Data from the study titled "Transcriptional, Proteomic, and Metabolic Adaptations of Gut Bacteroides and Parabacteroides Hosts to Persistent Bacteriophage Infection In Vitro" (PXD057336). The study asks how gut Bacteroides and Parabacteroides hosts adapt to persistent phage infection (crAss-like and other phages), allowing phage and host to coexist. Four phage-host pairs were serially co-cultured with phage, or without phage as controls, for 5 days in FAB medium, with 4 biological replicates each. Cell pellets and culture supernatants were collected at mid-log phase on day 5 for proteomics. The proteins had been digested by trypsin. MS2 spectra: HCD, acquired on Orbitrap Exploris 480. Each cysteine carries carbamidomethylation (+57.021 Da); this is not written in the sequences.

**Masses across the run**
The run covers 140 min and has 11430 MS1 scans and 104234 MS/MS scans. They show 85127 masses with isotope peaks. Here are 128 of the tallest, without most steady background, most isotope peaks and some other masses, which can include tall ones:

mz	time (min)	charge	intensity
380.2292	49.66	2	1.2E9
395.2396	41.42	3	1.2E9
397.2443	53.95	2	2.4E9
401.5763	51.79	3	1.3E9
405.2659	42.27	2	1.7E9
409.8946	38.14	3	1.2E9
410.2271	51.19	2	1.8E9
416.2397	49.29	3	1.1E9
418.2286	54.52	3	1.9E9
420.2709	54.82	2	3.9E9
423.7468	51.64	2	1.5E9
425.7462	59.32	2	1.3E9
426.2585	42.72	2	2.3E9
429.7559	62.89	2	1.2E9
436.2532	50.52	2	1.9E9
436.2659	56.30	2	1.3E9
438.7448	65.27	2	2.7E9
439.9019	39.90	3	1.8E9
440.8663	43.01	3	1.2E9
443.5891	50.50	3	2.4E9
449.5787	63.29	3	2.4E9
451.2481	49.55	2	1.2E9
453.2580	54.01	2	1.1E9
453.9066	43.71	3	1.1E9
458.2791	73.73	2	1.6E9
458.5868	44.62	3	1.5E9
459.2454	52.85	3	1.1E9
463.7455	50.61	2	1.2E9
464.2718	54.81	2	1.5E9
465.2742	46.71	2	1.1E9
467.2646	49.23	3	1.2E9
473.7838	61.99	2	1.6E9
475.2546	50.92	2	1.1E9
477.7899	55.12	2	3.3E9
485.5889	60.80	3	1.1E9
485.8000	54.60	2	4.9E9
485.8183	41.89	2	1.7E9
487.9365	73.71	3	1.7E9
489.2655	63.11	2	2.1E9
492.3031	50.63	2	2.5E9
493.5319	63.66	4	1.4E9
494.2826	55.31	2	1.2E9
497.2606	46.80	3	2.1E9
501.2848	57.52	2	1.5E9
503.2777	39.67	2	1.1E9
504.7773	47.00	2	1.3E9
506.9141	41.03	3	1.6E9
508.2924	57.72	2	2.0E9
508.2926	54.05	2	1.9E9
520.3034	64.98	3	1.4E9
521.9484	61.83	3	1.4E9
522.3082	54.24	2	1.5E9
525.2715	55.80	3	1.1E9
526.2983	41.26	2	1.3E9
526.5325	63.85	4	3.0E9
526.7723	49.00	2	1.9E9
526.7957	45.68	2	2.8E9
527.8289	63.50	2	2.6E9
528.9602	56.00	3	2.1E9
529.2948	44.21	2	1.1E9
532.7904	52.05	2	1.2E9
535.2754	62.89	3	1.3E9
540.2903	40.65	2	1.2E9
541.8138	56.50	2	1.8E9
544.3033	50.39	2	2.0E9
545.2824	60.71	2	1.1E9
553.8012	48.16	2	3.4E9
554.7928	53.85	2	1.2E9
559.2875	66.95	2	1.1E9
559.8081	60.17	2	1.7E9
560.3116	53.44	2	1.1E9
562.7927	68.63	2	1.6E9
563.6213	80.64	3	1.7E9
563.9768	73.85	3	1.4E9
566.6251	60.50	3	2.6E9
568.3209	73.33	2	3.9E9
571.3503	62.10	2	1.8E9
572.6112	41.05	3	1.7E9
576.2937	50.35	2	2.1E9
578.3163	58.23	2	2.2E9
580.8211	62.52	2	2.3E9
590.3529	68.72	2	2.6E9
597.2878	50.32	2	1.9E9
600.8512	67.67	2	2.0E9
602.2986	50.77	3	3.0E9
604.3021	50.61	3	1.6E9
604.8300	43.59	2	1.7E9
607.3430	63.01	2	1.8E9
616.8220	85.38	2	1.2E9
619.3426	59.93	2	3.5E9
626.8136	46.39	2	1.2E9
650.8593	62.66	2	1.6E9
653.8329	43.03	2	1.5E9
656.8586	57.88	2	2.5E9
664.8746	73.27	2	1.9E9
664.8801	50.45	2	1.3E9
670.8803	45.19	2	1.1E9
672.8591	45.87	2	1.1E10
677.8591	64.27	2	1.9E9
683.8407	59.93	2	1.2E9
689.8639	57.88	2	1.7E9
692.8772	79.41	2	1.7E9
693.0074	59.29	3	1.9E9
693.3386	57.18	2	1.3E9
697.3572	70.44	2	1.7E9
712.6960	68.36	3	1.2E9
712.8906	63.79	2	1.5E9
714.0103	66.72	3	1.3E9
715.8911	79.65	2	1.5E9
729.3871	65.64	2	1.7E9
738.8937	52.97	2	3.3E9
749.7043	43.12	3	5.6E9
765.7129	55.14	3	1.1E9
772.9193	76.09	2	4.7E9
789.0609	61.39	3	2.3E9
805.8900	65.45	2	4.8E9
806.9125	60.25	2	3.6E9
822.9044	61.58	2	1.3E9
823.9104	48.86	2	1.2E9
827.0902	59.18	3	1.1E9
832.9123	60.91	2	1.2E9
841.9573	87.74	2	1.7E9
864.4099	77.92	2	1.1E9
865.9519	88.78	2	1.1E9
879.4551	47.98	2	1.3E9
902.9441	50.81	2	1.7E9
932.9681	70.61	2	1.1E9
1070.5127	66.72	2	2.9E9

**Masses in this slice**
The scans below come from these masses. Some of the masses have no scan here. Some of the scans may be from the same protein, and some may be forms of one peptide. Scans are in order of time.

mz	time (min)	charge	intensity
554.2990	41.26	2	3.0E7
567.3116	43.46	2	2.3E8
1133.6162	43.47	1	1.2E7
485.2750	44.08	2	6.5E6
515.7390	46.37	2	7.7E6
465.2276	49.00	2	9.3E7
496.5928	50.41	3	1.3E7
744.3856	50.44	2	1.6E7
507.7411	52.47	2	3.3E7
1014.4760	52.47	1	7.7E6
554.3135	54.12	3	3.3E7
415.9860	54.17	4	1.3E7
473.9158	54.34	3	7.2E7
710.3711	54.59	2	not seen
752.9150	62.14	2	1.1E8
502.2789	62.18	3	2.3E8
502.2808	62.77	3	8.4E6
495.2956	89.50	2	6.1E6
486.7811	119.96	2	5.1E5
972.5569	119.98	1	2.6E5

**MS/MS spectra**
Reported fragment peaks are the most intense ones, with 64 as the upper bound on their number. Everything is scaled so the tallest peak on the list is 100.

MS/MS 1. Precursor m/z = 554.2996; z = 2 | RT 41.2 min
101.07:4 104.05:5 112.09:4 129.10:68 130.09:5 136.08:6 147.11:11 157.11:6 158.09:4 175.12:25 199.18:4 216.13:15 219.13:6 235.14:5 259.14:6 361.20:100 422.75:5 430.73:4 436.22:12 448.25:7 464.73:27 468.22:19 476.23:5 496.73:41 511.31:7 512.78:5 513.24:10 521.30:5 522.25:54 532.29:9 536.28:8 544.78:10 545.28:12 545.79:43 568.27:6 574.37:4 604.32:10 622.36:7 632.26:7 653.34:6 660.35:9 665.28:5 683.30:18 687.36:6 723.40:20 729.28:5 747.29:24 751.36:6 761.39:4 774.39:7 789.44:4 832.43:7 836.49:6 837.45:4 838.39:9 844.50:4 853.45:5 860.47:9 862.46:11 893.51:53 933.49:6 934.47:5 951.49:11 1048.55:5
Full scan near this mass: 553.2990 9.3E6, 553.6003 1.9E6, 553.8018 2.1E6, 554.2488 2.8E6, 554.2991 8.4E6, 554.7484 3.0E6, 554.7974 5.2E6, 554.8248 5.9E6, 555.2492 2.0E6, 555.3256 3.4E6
Explained peaks:
p-NH3++: 545.79
y(1): 175.12
y(8): 951.49
b(5): 660.35
y(4): 448.25
b(7): 832.43
b(8): 933.49
y(2)-NH3: 259.14
y(8)-NH3: 934.47
y(1)-NH3: 158.09
y(7): 837.45
b(6): 761.39
imm R-NH3: 112.09
ID: RNFIETATR (prob. 99%)
Source protein: Carbamoyl-phosphate synthase (Glutamine-hydrolyzing) large subunit (carB, A0AAQ0LNT8, Bacteroides intestinalis)
Likely co-fragmented peptide: SKGITYAQLK [z=2] - y(1) 147.11, b(2) 216.13, y(5) 622.36, y(6) 723.40, y(7) 836.49, y(8) 893.51

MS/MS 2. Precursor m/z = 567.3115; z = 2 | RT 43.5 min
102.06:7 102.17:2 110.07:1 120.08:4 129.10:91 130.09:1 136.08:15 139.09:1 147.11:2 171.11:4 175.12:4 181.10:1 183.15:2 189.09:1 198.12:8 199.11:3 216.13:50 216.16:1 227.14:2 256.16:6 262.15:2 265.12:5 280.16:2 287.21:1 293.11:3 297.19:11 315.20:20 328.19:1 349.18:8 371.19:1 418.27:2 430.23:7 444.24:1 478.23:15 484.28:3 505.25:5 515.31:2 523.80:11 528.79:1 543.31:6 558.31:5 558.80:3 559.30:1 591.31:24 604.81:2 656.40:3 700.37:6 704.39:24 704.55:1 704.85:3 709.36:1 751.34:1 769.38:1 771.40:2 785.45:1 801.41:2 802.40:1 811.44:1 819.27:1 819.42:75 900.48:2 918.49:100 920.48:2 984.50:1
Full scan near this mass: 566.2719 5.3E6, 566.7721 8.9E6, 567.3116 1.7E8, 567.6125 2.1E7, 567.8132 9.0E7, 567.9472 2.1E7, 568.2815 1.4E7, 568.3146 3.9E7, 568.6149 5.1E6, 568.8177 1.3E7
Explained peaks:
y(8): 918.49
y(7): 819.42
b(2): 216.13
y(6): 704.39
y(5): 591.31
b(3): 315.20
y(4): 478.23
y(9)++: 523.80
b(3)-H2O: 297.19
b(2)-H2O: 198.12
y(3): 349.18
b(4): 430.23
imm E: 102.06
b(5): 543.31
p-H2O++: 558.31
y(1): 175.12
b(6): 656.40
b(2)-NH3: 199.11
p-NH3++: 558.80
y(8)-H2O: 900.48
y(2): 262.15
y(7)-H2O: 801.41
b(7): 785.45
a(3): 287.21
y(7)-NH3: 802.40
int VDL: 328.19
ID: SKVDLLESSR (prob. 99%)
Source protein: Carbamoyl-phosphate synthase (Glutamine-hydrolyzing) large subunit (carB, A0AAQ0LNT8, Bacteroides intestinalis)

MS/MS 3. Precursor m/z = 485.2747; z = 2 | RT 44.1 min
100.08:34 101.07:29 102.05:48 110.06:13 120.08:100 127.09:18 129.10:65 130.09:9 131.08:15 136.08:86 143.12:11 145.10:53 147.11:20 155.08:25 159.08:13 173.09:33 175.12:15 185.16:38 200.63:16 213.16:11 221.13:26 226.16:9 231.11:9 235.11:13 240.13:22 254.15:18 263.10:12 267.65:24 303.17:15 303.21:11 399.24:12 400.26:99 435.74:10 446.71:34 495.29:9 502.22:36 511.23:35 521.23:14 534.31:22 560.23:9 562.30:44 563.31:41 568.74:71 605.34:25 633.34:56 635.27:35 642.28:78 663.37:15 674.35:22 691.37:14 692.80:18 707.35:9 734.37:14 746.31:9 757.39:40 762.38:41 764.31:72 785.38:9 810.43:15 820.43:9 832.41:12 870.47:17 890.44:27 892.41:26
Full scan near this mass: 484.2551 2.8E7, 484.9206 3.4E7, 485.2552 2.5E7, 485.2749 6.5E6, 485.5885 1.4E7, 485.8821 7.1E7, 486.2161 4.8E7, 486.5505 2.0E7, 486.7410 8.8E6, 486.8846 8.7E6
Explained peaks:
imm F: 120.08
imm Y: 136.08
y(1)-H2O: 129.10
y(6): 757.39
a(2): 185.16
y(1): 147.11
y(7): 870.47
b(2): 213.16
y(7)++: 435.74
y(1)-NH3: 130.09
y(4): 495.29
ID: VLFDKGYK (prob. 98%)
Source protein: Carbamoyl-phosphate synthase (Glutamine-hydrolyzing) large subunit (carB, A0AAQ0LNT8, Bacteroides intestinalis)
Likely co-fragmented peptide: IREYAEQYPGVK [z=3] - b(3) 399.24, y(4) 400.26, b(4) 562.30, b(6) 762.38, b(7) 890.44

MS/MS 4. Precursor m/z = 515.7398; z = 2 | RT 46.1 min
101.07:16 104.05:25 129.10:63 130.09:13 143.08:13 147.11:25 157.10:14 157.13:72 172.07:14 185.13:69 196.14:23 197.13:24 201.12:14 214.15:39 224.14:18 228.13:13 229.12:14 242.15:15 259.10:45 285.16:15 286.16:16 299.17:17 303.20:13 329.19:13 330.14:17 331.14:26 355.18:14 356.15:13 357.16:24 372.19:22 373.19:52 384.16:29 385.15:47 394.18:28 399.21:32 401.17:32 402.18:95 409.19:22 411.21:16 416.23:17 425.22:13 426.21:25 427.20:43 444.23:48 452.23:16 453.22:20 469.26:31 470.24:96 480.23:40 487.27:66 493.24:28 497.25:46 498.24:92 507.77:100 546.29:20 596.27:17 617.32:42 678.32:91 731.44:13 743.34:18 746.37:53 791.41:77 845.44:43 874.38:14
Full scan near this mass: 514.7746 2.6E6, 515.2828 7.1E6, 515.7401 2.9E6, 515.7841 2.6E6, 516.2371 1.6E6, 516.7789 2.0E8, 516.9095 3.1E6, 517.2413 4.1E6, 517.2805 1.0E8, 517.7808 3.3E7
Explained peaks:
a(2): 129.10
y(1): 147.11
imm M: 104.05
y(7): 743.34
y(6): 596.27
b(2): 157.10
y(8): 874.38
y(1)-NH3: 130.09
ID: GVMFSSGAM(ox)K (prob. 90%)
Source protein: Carbamoyl-phosphate synthase (Glutamine-hydrolyzing) large subunit (carB, A0AAQ0LNT8, Bacteroides intestinalis)

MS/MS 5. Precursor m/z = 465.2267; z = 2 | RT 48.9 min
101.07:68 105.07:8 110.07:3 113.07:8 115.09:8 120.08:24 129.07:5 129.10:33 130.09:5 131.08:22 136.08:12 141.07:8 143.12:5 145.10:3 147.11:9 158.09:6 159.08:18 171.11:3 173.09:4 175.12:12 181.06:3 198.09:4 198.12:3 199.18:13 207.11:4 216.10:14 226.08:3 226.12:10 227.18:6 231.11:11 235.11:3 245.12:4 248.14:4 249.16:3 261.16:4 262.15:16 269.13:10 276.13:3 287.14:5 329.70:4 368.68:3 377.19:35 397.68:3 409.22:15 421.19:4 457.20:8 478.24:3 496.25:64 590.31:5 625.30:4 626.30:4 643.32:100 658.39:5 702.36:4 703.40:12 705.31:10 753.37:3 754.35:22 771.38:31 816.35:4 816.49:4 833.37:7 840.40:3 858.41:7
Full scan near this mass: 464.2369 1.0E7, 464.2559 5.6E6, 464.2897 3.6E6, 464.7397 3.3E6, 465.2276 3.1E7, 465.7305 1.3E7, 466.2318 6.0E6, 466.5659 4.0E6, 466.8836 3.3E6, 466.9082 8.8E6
Explained peaks:
y(5): 643.32
imm Q: 101.07
y(4): 496.25
y(6)-H2O++: 377.19
y(6): 771.38
imm F: 120.08
y(6)-NH3: 754.35
a(2): 131.08
b(2): 159.08
y(2): 262.15
y(3): 409.22
int SQ: 216.10
y(1): 175.12
b(3)-H2O: 269.13
b(2)-H2O: 141.07
y(7): 858.41
y(1)-NH3: 158.09
b(3): 287.14
y(7)-NH3++: 421.19
y(2)-NH3: 245.12
int QF-CO: 248.14
y(5)-H2O: 625.30
y(5)-NH3: 626.30
int SQ-H2O: 198.09
int QF: 276.13
y(7)-H2O: 840.40
y(6)-H2O: 753.37
y(4)-H2O: 478.24
ID: ASQFSFSR (prob. 99%)
Source protein: Carbamoyl-phosphate synthase (Glutamine-hydrolyzing) large subunit (carB, A0AAQ0LNT8, Bacteroides intestinalis)

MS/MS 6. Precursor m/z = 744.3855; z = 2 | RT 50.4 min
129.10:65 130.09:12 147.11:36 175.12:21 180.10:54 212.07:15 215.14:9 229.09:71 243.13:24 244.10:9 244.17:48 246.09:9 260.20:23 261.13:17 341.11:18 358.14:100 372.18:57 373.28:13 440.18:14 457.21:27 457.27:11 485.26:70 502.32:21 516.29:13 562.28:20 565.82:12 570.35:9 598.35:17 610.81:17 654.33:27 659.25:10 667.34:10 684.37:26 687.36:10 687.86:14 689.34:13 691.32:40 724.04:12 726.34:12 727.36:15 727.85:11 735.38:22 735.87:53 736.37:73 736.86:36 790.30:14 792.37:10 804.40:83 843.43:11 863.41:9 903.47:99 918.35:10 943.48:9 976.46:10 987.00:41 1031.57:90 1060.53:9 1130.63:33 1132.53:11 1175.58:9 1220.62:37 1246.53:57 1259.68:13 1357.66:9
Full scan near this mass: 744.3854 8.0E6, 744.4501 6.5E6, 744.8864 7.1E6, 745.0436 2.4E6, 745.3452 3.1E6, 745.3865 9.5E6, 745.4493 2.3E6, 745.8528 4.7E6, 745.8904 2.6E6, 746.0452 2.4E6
Explained peaks:
b(3): 358.14
y(7): 903.47
y(8): 1031.57
y(6): 804.40
p-NH3++ isotope: 736.37
b(2): 229.09
p-NH3++: 735.87
y(5): 691.32
y(9): 1130.63
b(4): 457.21
b(6): 684.37
int IE: 243.13
p-H2O++: 735.38
y(1): 175.12
y(4): 562.28
b(3)-NH3: 341.11
b(2)-NH3: 212.07
y(11)++ isotope: 687.86
b(4)-NH3: 440.18
y(10): 1259.68
y(9)++: 565.82
y(11)++: 687.36
b(6)-NH3: 667.34
int IE-CO: 215.14
ID: NNEVKVIECNLR (prob. 99%)
Source protein: Carbamoyl-phosphate synthase (Glutamine-hydrolyzing) large subunit (carB, A0AAQ0LNT8, Bacteroides intestinalis)

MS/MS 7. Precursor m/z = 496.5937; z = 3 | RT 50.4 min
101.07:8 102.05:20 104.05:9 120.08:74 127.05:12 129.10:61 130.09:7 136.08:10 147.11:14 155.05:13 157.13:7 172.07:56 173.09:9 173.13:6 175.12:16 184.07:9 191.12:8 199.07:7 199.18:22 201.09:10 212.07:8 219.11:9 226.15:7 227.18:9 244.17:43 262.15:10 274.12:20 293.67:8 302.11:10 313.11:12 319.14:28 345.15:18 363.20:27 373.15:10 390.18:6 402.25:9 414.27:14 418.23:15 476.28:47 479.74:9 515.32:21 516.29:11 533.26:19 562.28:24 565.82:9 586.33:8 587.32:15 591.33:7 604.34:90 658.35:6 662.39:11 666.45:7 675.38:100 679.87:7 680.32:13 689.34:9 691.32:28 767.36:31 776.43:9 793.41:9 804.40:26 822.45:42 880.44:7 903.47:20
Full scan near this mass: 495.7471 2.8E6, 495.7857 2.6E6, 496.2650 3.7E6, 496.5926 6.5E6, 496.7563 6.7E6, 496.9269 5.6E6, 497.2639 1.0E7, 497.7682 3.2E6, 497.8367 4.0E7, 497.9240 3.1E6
Same neutral mass as scan 6, at another charge and at about the same time. Recurring here: scan 6's y(1), y(4), y(5), y(6), y(7) and y(9)++.
Explained peaks:
y(5): 691.32
y(6): 804.40
y(4): 562.28
imm E: 102.05
y(7): 903.47
y(1): 175.12
y(8)++: 516.29
y(3): 402.25
y(9)++: 565.82
b(2)-NH3: 212.07
ID: NNEVKVIECNLR (prob. 90%)
Source protein: Carbamoyl-phosphate synthase (Glutamine-hydrolyzing) large subunit (carB, A0AAQ0LNT8, Bacteroides intestinalis)
Likely co-fragmented peptide: ESNFTGLPK [z=2] - y(1) 147.11, y(2) 244.17, y(4) 414.27, y(5) 515.32, y(6) 662.39, y(7) 776.43

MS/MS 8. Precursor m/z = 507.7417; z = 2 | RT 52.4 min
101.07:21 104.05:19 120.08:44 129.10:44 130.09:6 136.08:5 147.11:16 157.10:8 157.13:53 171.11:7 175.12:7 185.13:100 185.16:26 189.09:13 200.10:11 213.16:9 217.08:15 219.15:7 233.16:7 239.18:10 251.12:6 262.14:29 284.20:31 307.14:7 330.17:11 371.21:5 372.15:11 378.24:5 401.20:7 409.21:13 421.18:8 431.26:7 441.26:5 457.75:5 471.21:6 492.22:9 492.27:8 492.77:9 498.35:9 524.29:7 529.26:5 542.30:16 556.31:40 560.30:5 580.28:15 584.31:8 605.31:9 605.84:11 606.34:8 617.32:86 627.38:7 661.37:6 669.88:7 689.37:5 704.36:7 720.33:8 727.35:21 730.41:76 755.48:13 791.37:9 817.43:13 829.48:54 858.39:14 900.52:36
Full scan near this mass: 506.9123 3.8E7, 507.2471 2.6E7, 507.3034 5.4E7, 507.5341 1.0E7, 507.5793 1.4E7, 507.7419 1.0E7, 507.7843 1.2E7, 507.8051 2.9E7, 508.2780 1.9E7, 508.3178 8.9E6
Relative to scan 4, the neutral mass is about 16.00 Da lighter. Recurring here: that scan's b(2) and y(1). Shifted by that mass: scan 4's y(6) to 580.28, y(7) to 727.35, y(8) to 858.39.
Explained peaks:
imm F: 120.08
a(2): 129.10
y(7): 727.35
imm M: 104.05
y(1): 147.11
y(6): 580.28
y(8): 858.39
y(8)-NH3++: 421.18
b(2): 157.10
y(1)-NH3: 130.09
ID: GVMFSSGAMK (prob. 90%)
Source protein: Carbamoyl-phosphate synthase (Glutamine-hydrolyzing) large subunit (carB, A0AAQ0LNT8, Bacteroides intestinalis)
Likely co-fragmented peptide: SELAQAQADLANCK [z=3] - b(2) 217.08, y(2) 307.14, b(3) 330.17, b(4) 401.20, y(4) 492.22, b(5) 529.26, y(5) 605.31, y(6) 720.33, y(7) 791.37

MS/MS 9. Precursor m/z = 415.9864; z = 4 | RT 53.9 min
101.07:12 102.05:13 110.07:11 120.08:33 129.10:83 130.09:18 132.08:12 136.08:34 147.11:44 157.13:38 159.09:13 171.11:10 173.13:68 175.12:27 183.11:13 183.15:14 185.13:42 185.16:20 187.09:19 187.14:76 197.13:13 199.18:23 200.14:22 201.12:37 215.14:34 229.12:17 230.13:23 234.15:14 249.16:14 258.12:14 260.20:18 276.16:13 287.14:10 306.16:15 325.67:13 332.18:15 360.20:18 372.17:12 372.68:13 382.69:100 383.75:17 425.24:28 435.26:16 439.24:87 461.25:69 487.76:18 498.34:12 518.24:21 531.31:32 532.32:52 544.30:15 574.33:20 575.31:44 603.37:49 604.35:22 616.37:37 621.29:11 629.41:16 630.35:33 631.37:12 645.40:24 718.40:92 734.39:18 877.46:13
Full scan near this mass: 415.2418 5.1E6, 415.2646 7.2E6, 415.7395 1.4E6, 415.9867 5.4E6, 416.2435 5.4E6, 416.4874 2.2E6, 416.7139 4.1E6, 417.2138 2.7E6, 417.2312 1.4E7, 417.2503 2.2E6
Explained peaks:
b(7)++: 382.69
b(8)++: 439.24
y(4): 461.25
y(1): 175.12
y(5): 574.33
b(9)++: 487.76
y(3): 360.20
b(10)++: 544.30
b(8): 877.46
b(6)++: 325.67
imm H: 110.07
ID: RGAIDHNIPLITNAR (prob. 99%)
Source protein: Carbamoyl-phosphate synthase (Glutamine-hydrolyzing) large subunit (carB, A0AAQ0LNT8, Bacteroides intestinalis)

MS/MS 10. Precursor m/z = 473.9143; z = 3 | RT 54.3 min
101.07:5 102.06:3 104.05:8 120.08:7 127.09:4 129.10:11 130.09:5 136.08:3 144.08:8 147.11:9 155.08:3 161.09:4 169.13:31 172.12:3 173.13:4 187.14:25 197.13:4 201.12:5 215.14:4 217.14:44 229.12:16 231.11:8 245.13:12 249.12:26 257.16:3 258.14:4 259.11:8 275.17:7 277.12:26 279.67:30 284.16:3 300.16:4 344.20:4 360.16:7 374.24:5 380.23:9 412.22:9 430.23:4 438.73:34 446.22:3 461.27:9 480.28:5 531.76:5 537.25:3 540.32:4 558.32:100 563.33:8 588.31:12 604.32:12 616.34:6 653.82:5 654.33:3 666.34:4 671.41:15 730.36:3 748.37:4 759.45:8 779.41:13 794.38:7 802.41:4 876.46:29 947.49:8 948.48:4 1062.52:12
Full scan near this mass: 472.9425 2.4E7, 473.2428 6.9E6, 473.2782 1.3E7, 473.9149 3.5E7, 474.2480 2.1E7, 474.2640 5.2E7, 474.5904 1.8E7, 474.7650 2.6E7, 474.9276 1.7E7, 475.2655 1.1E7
Explained peaks:
a(2): 217.14
y(7)++: 438.73
y(7): 876.46
b(2): 245.13
y(10)++: 588.31
y(9): 1062.52
y(1)-H2O: 129.10
y(1): 147.11
imm M: 104.05
y(8): 947.49
int MLD: 360.16
y(5): 616.34
y(1)-NH3: 130.09
y(9)++: 531.76
y(11)++: 653.82
int LDA: 300.16
imm Y: 136.08
ID: IMLDAPYTRPDK (prob. 99%)
Source protein: Carbamoyl-phosphate synthase (Glutamine-hydrolyzing) large subunit (carB, A0AAQ0LNT8, Bacteroides intestinalis)
Likely co-fragmented peptide: EFIPSVQK [z=2] - y(2) 275.17, b(2) 277.12, y(3) 374.24, y(4) 461.27, y(5) 558.32, y(6) 671.41

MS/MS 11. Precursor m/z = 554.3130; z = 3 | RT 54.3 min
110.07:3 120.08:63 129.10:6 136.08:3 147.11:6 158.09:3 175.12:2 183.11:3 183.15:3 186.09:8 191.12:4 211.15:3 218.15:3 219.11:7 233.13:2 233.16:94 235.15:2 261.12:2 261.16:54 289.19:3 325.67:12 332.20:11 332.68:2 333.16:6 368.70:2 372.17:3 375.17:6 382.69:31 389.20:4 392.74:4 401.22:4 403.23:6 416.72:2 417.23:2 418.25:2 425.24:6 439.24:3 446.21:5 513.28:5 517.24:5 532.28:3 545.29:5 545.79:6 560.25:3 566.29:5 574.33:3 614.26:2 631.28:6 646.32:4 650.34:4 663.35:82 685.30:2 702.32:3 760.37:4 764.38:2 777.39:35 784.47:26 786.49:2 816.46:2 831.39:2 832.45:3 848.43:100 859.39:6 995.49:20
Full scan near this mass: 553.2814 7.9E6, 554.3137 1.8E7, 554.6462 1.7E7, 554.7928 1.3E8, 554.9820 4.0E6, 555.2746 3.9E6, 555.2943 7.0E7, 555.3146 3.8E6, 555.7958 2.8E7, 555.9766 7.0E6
Same neutral mass as scan 9, at another charge and at about the same time. Recurring here: scan 9's b(6)++, b(7)++, b(8)++, y(1) and y(5).
Explained peaks:
b(7)++: 382.69
y(7): 784.47
b(6)++: 325.67
b(5): 513.28
b(6): 650.34
b(4)-NH3++: 191.12
y(7)++: 392.74
b(8)++: 439.24
y(5): 574.33
imm H: 110.07
y(1)-NH3: 158.09
b(7): 764.38
y(1): 175.12
ID: RGAIDHNIPLITNAR (prob. 90%)
Source protein: Carbamoyl-phosphate synthase (Glutamine-hydrolyzing) large subunit (carB, A0AAQ0LNT8, Bacteroides intestinalis)
Likely co-fragmented peptide: LFANPYNAAK [z=2] - y(1) 147.11, y(2) 218.15, b(2) 261.16, y(3) 289.19, b(3) 332.20, y(4) 403.23, y(5) 566.29, y(6) 663.35, y(7) 777.39, y(8) 848.43, y(9) 995.49

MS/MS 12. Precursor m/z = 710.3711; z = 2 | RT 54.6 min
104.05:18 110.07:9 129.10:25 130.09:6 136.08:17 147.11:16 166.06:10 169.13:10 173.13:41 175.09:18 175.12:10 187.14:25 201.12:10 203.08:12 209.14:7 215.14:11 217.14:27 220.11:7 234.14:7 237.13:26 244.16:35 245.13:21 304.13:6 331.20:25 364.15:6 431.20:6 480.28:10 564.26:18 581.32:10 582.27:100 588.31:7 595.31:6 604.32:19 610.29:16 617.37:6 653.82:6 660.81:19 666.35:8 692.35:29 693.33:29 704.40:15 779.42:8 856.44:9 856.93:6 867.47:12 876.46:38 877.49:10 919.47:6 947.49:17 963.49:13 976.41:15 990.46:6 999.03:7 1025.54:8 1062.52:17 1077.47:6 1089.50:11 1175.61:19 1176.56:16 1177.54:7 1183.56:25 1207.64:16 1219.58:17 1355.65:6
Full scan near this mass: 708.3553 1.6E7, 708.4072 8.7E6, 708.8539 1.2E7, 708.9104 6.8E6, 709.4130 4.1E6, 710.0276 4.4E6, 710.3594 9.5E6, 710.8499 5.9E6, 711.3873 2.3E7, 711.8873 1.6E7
Same neutral mass as scan 10, in a different charge state and at about the same time. Recurring here: scan 10's b(2), y(1), y(7), y(8), y(9), y(10)++ and y(11)++.
Explained peaks:
y(7): 876.46
a(2): 217.14
y(1)-H2O: 129.10
b(2): 245.13
y(10): 1175.61
imm M: 104.05
y(8): 947.49
y(9): 1062.52
imm Y: 136.08
y(1): 147.11
y(10)++: 588.31
y(1)-NH3: 130.09
y(11)++: 653.82
int MLDA: 431.20
ID: IMLDAPYTRPDK (prob. 98%)
Source protein: Carbamoyl-phosphate synthase (Glutamine-hydrolyzing) large subunit (carB, A0AAQ0LNT8, Bacteroides intestinalis)
Likely co-fragmented peptide: MATIDKLTNDGTYSNLSKR [z=3] - y(1) 175.12, b(2) 203.08, b(3) 304.13, y(5) 617.37, y(6) 704.40, y(7) 867.47, y(9) 1025.54, y(12) 1355.65

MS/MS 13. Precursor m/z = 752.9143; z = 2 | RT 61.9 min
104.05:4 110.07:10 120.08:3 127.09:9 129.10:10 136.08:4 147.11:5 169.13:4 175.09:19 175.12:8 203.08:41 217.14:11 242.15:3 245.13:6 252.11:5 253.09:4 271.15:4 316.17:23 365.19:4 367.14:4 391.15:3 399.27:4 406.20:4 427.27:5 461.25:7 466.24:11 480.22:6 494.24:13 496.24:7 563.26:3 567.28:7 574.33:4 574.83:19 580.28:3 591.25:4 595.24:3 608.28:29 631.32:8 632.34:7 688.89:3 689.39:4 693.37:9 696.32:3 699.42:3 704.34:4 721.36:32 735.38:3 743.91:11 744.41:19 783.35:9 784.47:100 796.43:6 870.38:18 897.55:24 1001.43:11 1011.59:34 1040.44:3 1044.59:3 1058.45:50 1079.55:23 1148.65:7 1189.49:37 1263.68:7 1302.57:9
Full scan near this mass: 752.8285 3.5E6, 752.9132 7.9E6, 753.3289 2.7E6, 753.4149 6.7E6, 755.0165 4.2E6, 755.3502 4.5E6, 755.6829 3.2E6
Against scan 9, this peptide measures about 156.10 Da lighter. The peaks in common include scan 9's y(1), y(4) and y(5). Shifted by that mass: that scan's b(8) to 721.36 (b(7) here).
Explained peaks:
y(7): 784.47
y(9): 1011.59
b(7): 721.36
b(6): 608.28
y(8): 897.55
p-NH3++: 744.41
y(10)++: 574.83
b(5): 494.24
p-H2O++: 743.91
a(5): 466.24
imm H: 110.07
a(7): 693.37
y(1): 175.12
y(4): 461.25
y(11): 1263.68
y(10): 1148.65
y(11)++: 632.34
int IDHN: 480.22
int HN: 252.11
int DHN: 367.14
b(7)-NH3: 704.34
y(12)++ isotope: 689.39
int HNI: 365.19
y(5): 574.33
int DH: 253.09
b(6)-NH3: 591.25
b(3): 242.15
y(12)++: 688.89
b(10): 1044.59
a(6): 580.28
ID: GAIDHNIPLITNAR (prob. 99%)
Source protein: Carbamoyl-phosphate synthase (Glutamine-hydrolyzing) large subunit (carB, A0AAQ0LNT8, Bacteroides intestinalis)
Likely co-fragmented peptide: AMIMGMSSEAGYEK [z=2] - y(1) 147.11, b(2) 203.08, b(3) 316.17, y(4) 496.24, y(5) 567.28, y(6) 696.32, y(7) 783.35, y(8) 870.38, y(9) 1001.43, y(10) 1058.45, y(11) 1189.49, y(12) 1302.57

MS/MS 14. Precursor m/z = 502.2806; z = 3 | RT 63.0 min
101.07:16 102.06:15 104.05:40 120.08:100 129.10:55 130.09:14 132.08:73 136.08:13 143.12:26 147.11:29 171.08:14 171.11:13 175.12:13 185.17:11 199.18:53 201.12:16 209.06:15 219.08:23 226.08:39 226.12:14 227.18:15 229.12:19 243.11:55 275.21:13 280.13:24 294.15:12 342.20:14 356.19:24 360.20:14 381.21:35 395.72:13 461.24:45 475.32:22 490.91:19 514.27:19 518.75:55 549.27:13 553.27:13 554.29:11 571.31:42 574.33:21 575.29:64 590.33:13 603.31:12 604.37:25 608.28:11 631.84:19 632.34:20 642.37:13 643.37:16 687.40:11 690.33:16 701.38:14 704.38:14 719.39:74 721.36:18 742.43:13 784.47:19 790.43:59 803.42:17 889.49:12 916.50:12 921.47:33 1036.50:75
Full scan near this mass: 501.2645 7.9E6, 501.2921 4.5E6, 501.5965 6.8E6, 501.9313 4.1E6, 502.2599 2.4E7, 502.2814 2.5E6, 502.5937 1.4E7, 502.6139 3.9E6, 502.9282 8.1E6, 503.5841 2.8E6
The same neutral mass as scan 13, in a different charge state. Recurring here: that scan's b(6), b(7), y(1), y(4), y(5), y(7) and y(11)++.
Explained peaks:
y(4): 461.24
y(5): 574.33
y(11)++: 632.34
y(7): 784.47
b(7): 721.36
a(2): 101.07
y(3): 360.20
y(1): 175.12
b(6): 608.28
ID: GAIDHNIPLITNAR (prob. 90%)
Source protein: Carbamoyl-phosphate synthase (Glutamine-hydrolyzing) large subunit (carB, A0AAQ0LNT8, Bacteroides intestinalis)
Likely co-fragmented peptide: NQLIDMADESLKK [z=3] - y(1) 147.11, b(2) 243.11, y(2) 275.21, b(3) 356.19, y(4) 475.32, y(5) 604.37, y(6) 719.39, y(7) 790.43, y(8) 921.47, y(9) 1036.50

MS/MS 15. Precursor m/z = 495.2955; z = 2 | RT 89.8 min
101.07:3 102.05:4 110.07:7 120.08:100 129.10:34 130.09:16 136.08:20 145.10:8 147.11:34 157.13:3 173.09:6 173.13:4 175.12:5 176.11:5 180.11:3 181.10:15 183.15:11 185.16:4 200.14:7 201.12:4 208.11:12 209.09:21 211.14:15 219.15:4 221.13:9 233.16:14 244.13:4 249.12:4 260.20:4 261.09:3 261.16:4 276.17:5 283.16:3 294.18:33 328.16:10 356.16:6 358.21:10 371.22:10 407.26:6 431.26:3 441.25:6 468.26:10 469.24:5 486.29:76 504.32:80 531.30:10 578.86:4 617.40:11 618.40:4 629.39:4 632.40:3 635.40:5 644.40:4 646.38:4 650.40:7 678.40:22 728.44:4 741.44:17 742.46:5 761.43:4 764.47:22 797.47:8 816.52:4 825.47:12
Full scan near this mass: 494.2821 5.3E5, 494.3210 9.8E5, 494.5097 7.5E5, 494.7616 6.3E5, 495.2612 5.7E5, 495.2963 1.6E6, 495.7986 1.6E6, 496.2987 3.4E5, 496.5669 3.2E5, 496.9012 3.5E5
Explained peaks:
imm F: 120.08
y(4): 504.32
p-H2O++: 486.29
y(1): 147.11
y(1)-H2O: 129.10
y(2): 294.18
y(6): 764.47
b(6)-H2O: 678.40
b(2)-NH3: 209.09
y(1)-NH3: 130.09
int LP: 211.14
int FL-CO: 233.16
b(2)-H2O: 208.11
b(7)-H2O: 825.47
y(5): 617.40
int LP-CO: 183.15
b(4)-H2O: 468.26
int PFL: 358.21
b(3)-NH3: 356.16
y(3): 407.26
y(2)-H2O: 276.17
b(4)-NH3: 469.24
int FL: 261.16
a(1): 101.07
y(7)++: 431.26
ID: QPFLPLFK (prob. 99%)
Source protein: 4Fe-4S binding domain protein (HMPREF2531_05590, A0A139KM40, Bacteroides intestinalis)

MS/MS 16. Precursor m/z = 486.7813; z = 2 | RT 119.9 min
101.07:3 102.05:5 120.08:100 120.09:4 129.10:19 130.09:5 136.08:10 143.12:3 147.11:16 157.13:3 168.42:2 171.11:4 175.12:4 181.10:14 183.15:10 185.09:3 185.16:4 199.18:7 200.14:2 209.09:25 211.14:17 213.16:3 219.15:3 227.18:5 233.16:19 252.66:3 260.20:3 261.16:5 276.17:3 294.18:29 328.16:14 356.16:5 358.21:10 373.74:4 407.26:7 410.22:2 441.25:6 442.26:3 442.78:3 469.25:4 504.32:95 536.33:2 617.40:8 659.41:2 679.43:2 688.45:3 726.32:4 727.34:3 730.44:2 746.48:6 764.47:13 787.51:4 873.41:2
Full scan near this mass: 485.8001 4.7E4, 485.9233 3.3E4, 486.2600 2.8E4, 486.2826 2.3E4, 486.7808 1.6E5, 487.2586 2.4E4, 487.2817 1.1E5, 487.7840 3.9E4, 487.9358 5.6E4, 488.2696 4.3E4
Compared with scan 15, this peptide measures about 17.03 Da lighter. The peaks in common include that scan's y(1), y(2), y(3), y(4), y(5) and y(6).
Explained peaks:
imm F: 120.08
y(4): 504.32
y(2): 294.18
b(2): 209.09
int FL-CO: 233.16
y(1)-H2O: 129.10
int LP: 211.14
y(1): 147.11
a(2): 181.10
a(3): 328.16
y(6): 764.47
int LP-CO: 183.15
int PFL: 358.21
y(5): 617.40
y(3): 407.26
a(4): 441.25
int FL: 261.16
y(1)-NH3: 130.09
b(3): 356.16
b(4): 469.25
y(2)-H2O: 276.17
imm Q: 101.07
y(4)++: 252.66
ID: (pyro)-QPFLPLFK (prob. 99%)
Source protein: 4Fe-4S binding domain protein (HMPREF2531_05590, A0A139KM40, Bacteroides intestinalis)

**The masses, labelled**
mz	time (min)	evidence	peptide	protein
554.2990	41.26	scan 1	RNFIETATR	carB
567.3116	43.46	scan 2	SKVDLLESSR	carB
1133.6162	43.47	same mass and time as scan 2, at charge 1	SKVDLLESSR	carB
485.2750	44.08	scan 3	VLFDKGYK	carB
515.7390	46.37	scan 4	GVMFSSGAM(ox)K	carB
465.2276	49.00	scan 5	ASQFSFSR	carB
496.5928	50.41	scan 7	NNEVKVIECNLR	carB
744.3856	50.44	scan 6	NNEVKVIECNLR	carB
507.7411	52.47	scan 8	GVMFSSGAMK	carB
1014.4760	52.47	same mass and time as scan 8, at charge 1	GVMFSSGAMK	carB
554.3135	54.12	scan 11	RGAIDHNIPLITNAR	carB
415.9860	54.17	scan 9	RGAIDHNIPLITNAR	carB
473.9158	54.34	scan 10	IMLDAPYTRPDK	carB
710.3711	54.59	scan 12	IMLDAPYTRPDK	carB
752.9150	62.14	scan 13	GAIDHNIPLITNAR	carB
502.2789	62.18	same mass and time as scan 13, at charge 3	GAIDHNIPLITNAR	carB
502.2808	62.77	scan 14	GAIDHNIPLITNAR	carB
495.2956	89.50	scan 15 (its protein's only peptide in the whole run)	QPFLPLFK	4Fe-4S binding domain protein (A0A139KM40) (rests on one peptide)
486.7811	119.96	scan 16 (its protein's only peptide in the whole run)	(pyro)-QPFLPLFK	4Fe-4S binding domain protein (A0A139KM40) (rests on one peptide)
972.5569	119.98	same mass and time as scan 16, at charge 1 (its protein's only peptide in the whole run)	(pyro)-QPFLPLFK	4Fe-4S binding domain protein (A0A139KM40) (rests on one peptide)

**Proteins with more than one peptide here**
- Scans 1, 2, 3, 4, 5, 6, 7, 8, 9, 10, 11, 12, 13 and 14: 9 peptides of Carbamoyl-phosphate synthase (Glutamine-hydrolyzing) large subunit (carB, A0AAQ0LNT8, Bacteroides intestinalis). These scans cover residues 831-842, 856-876, 888-895, 939-966 and 1032-1046 of its 1072 residues.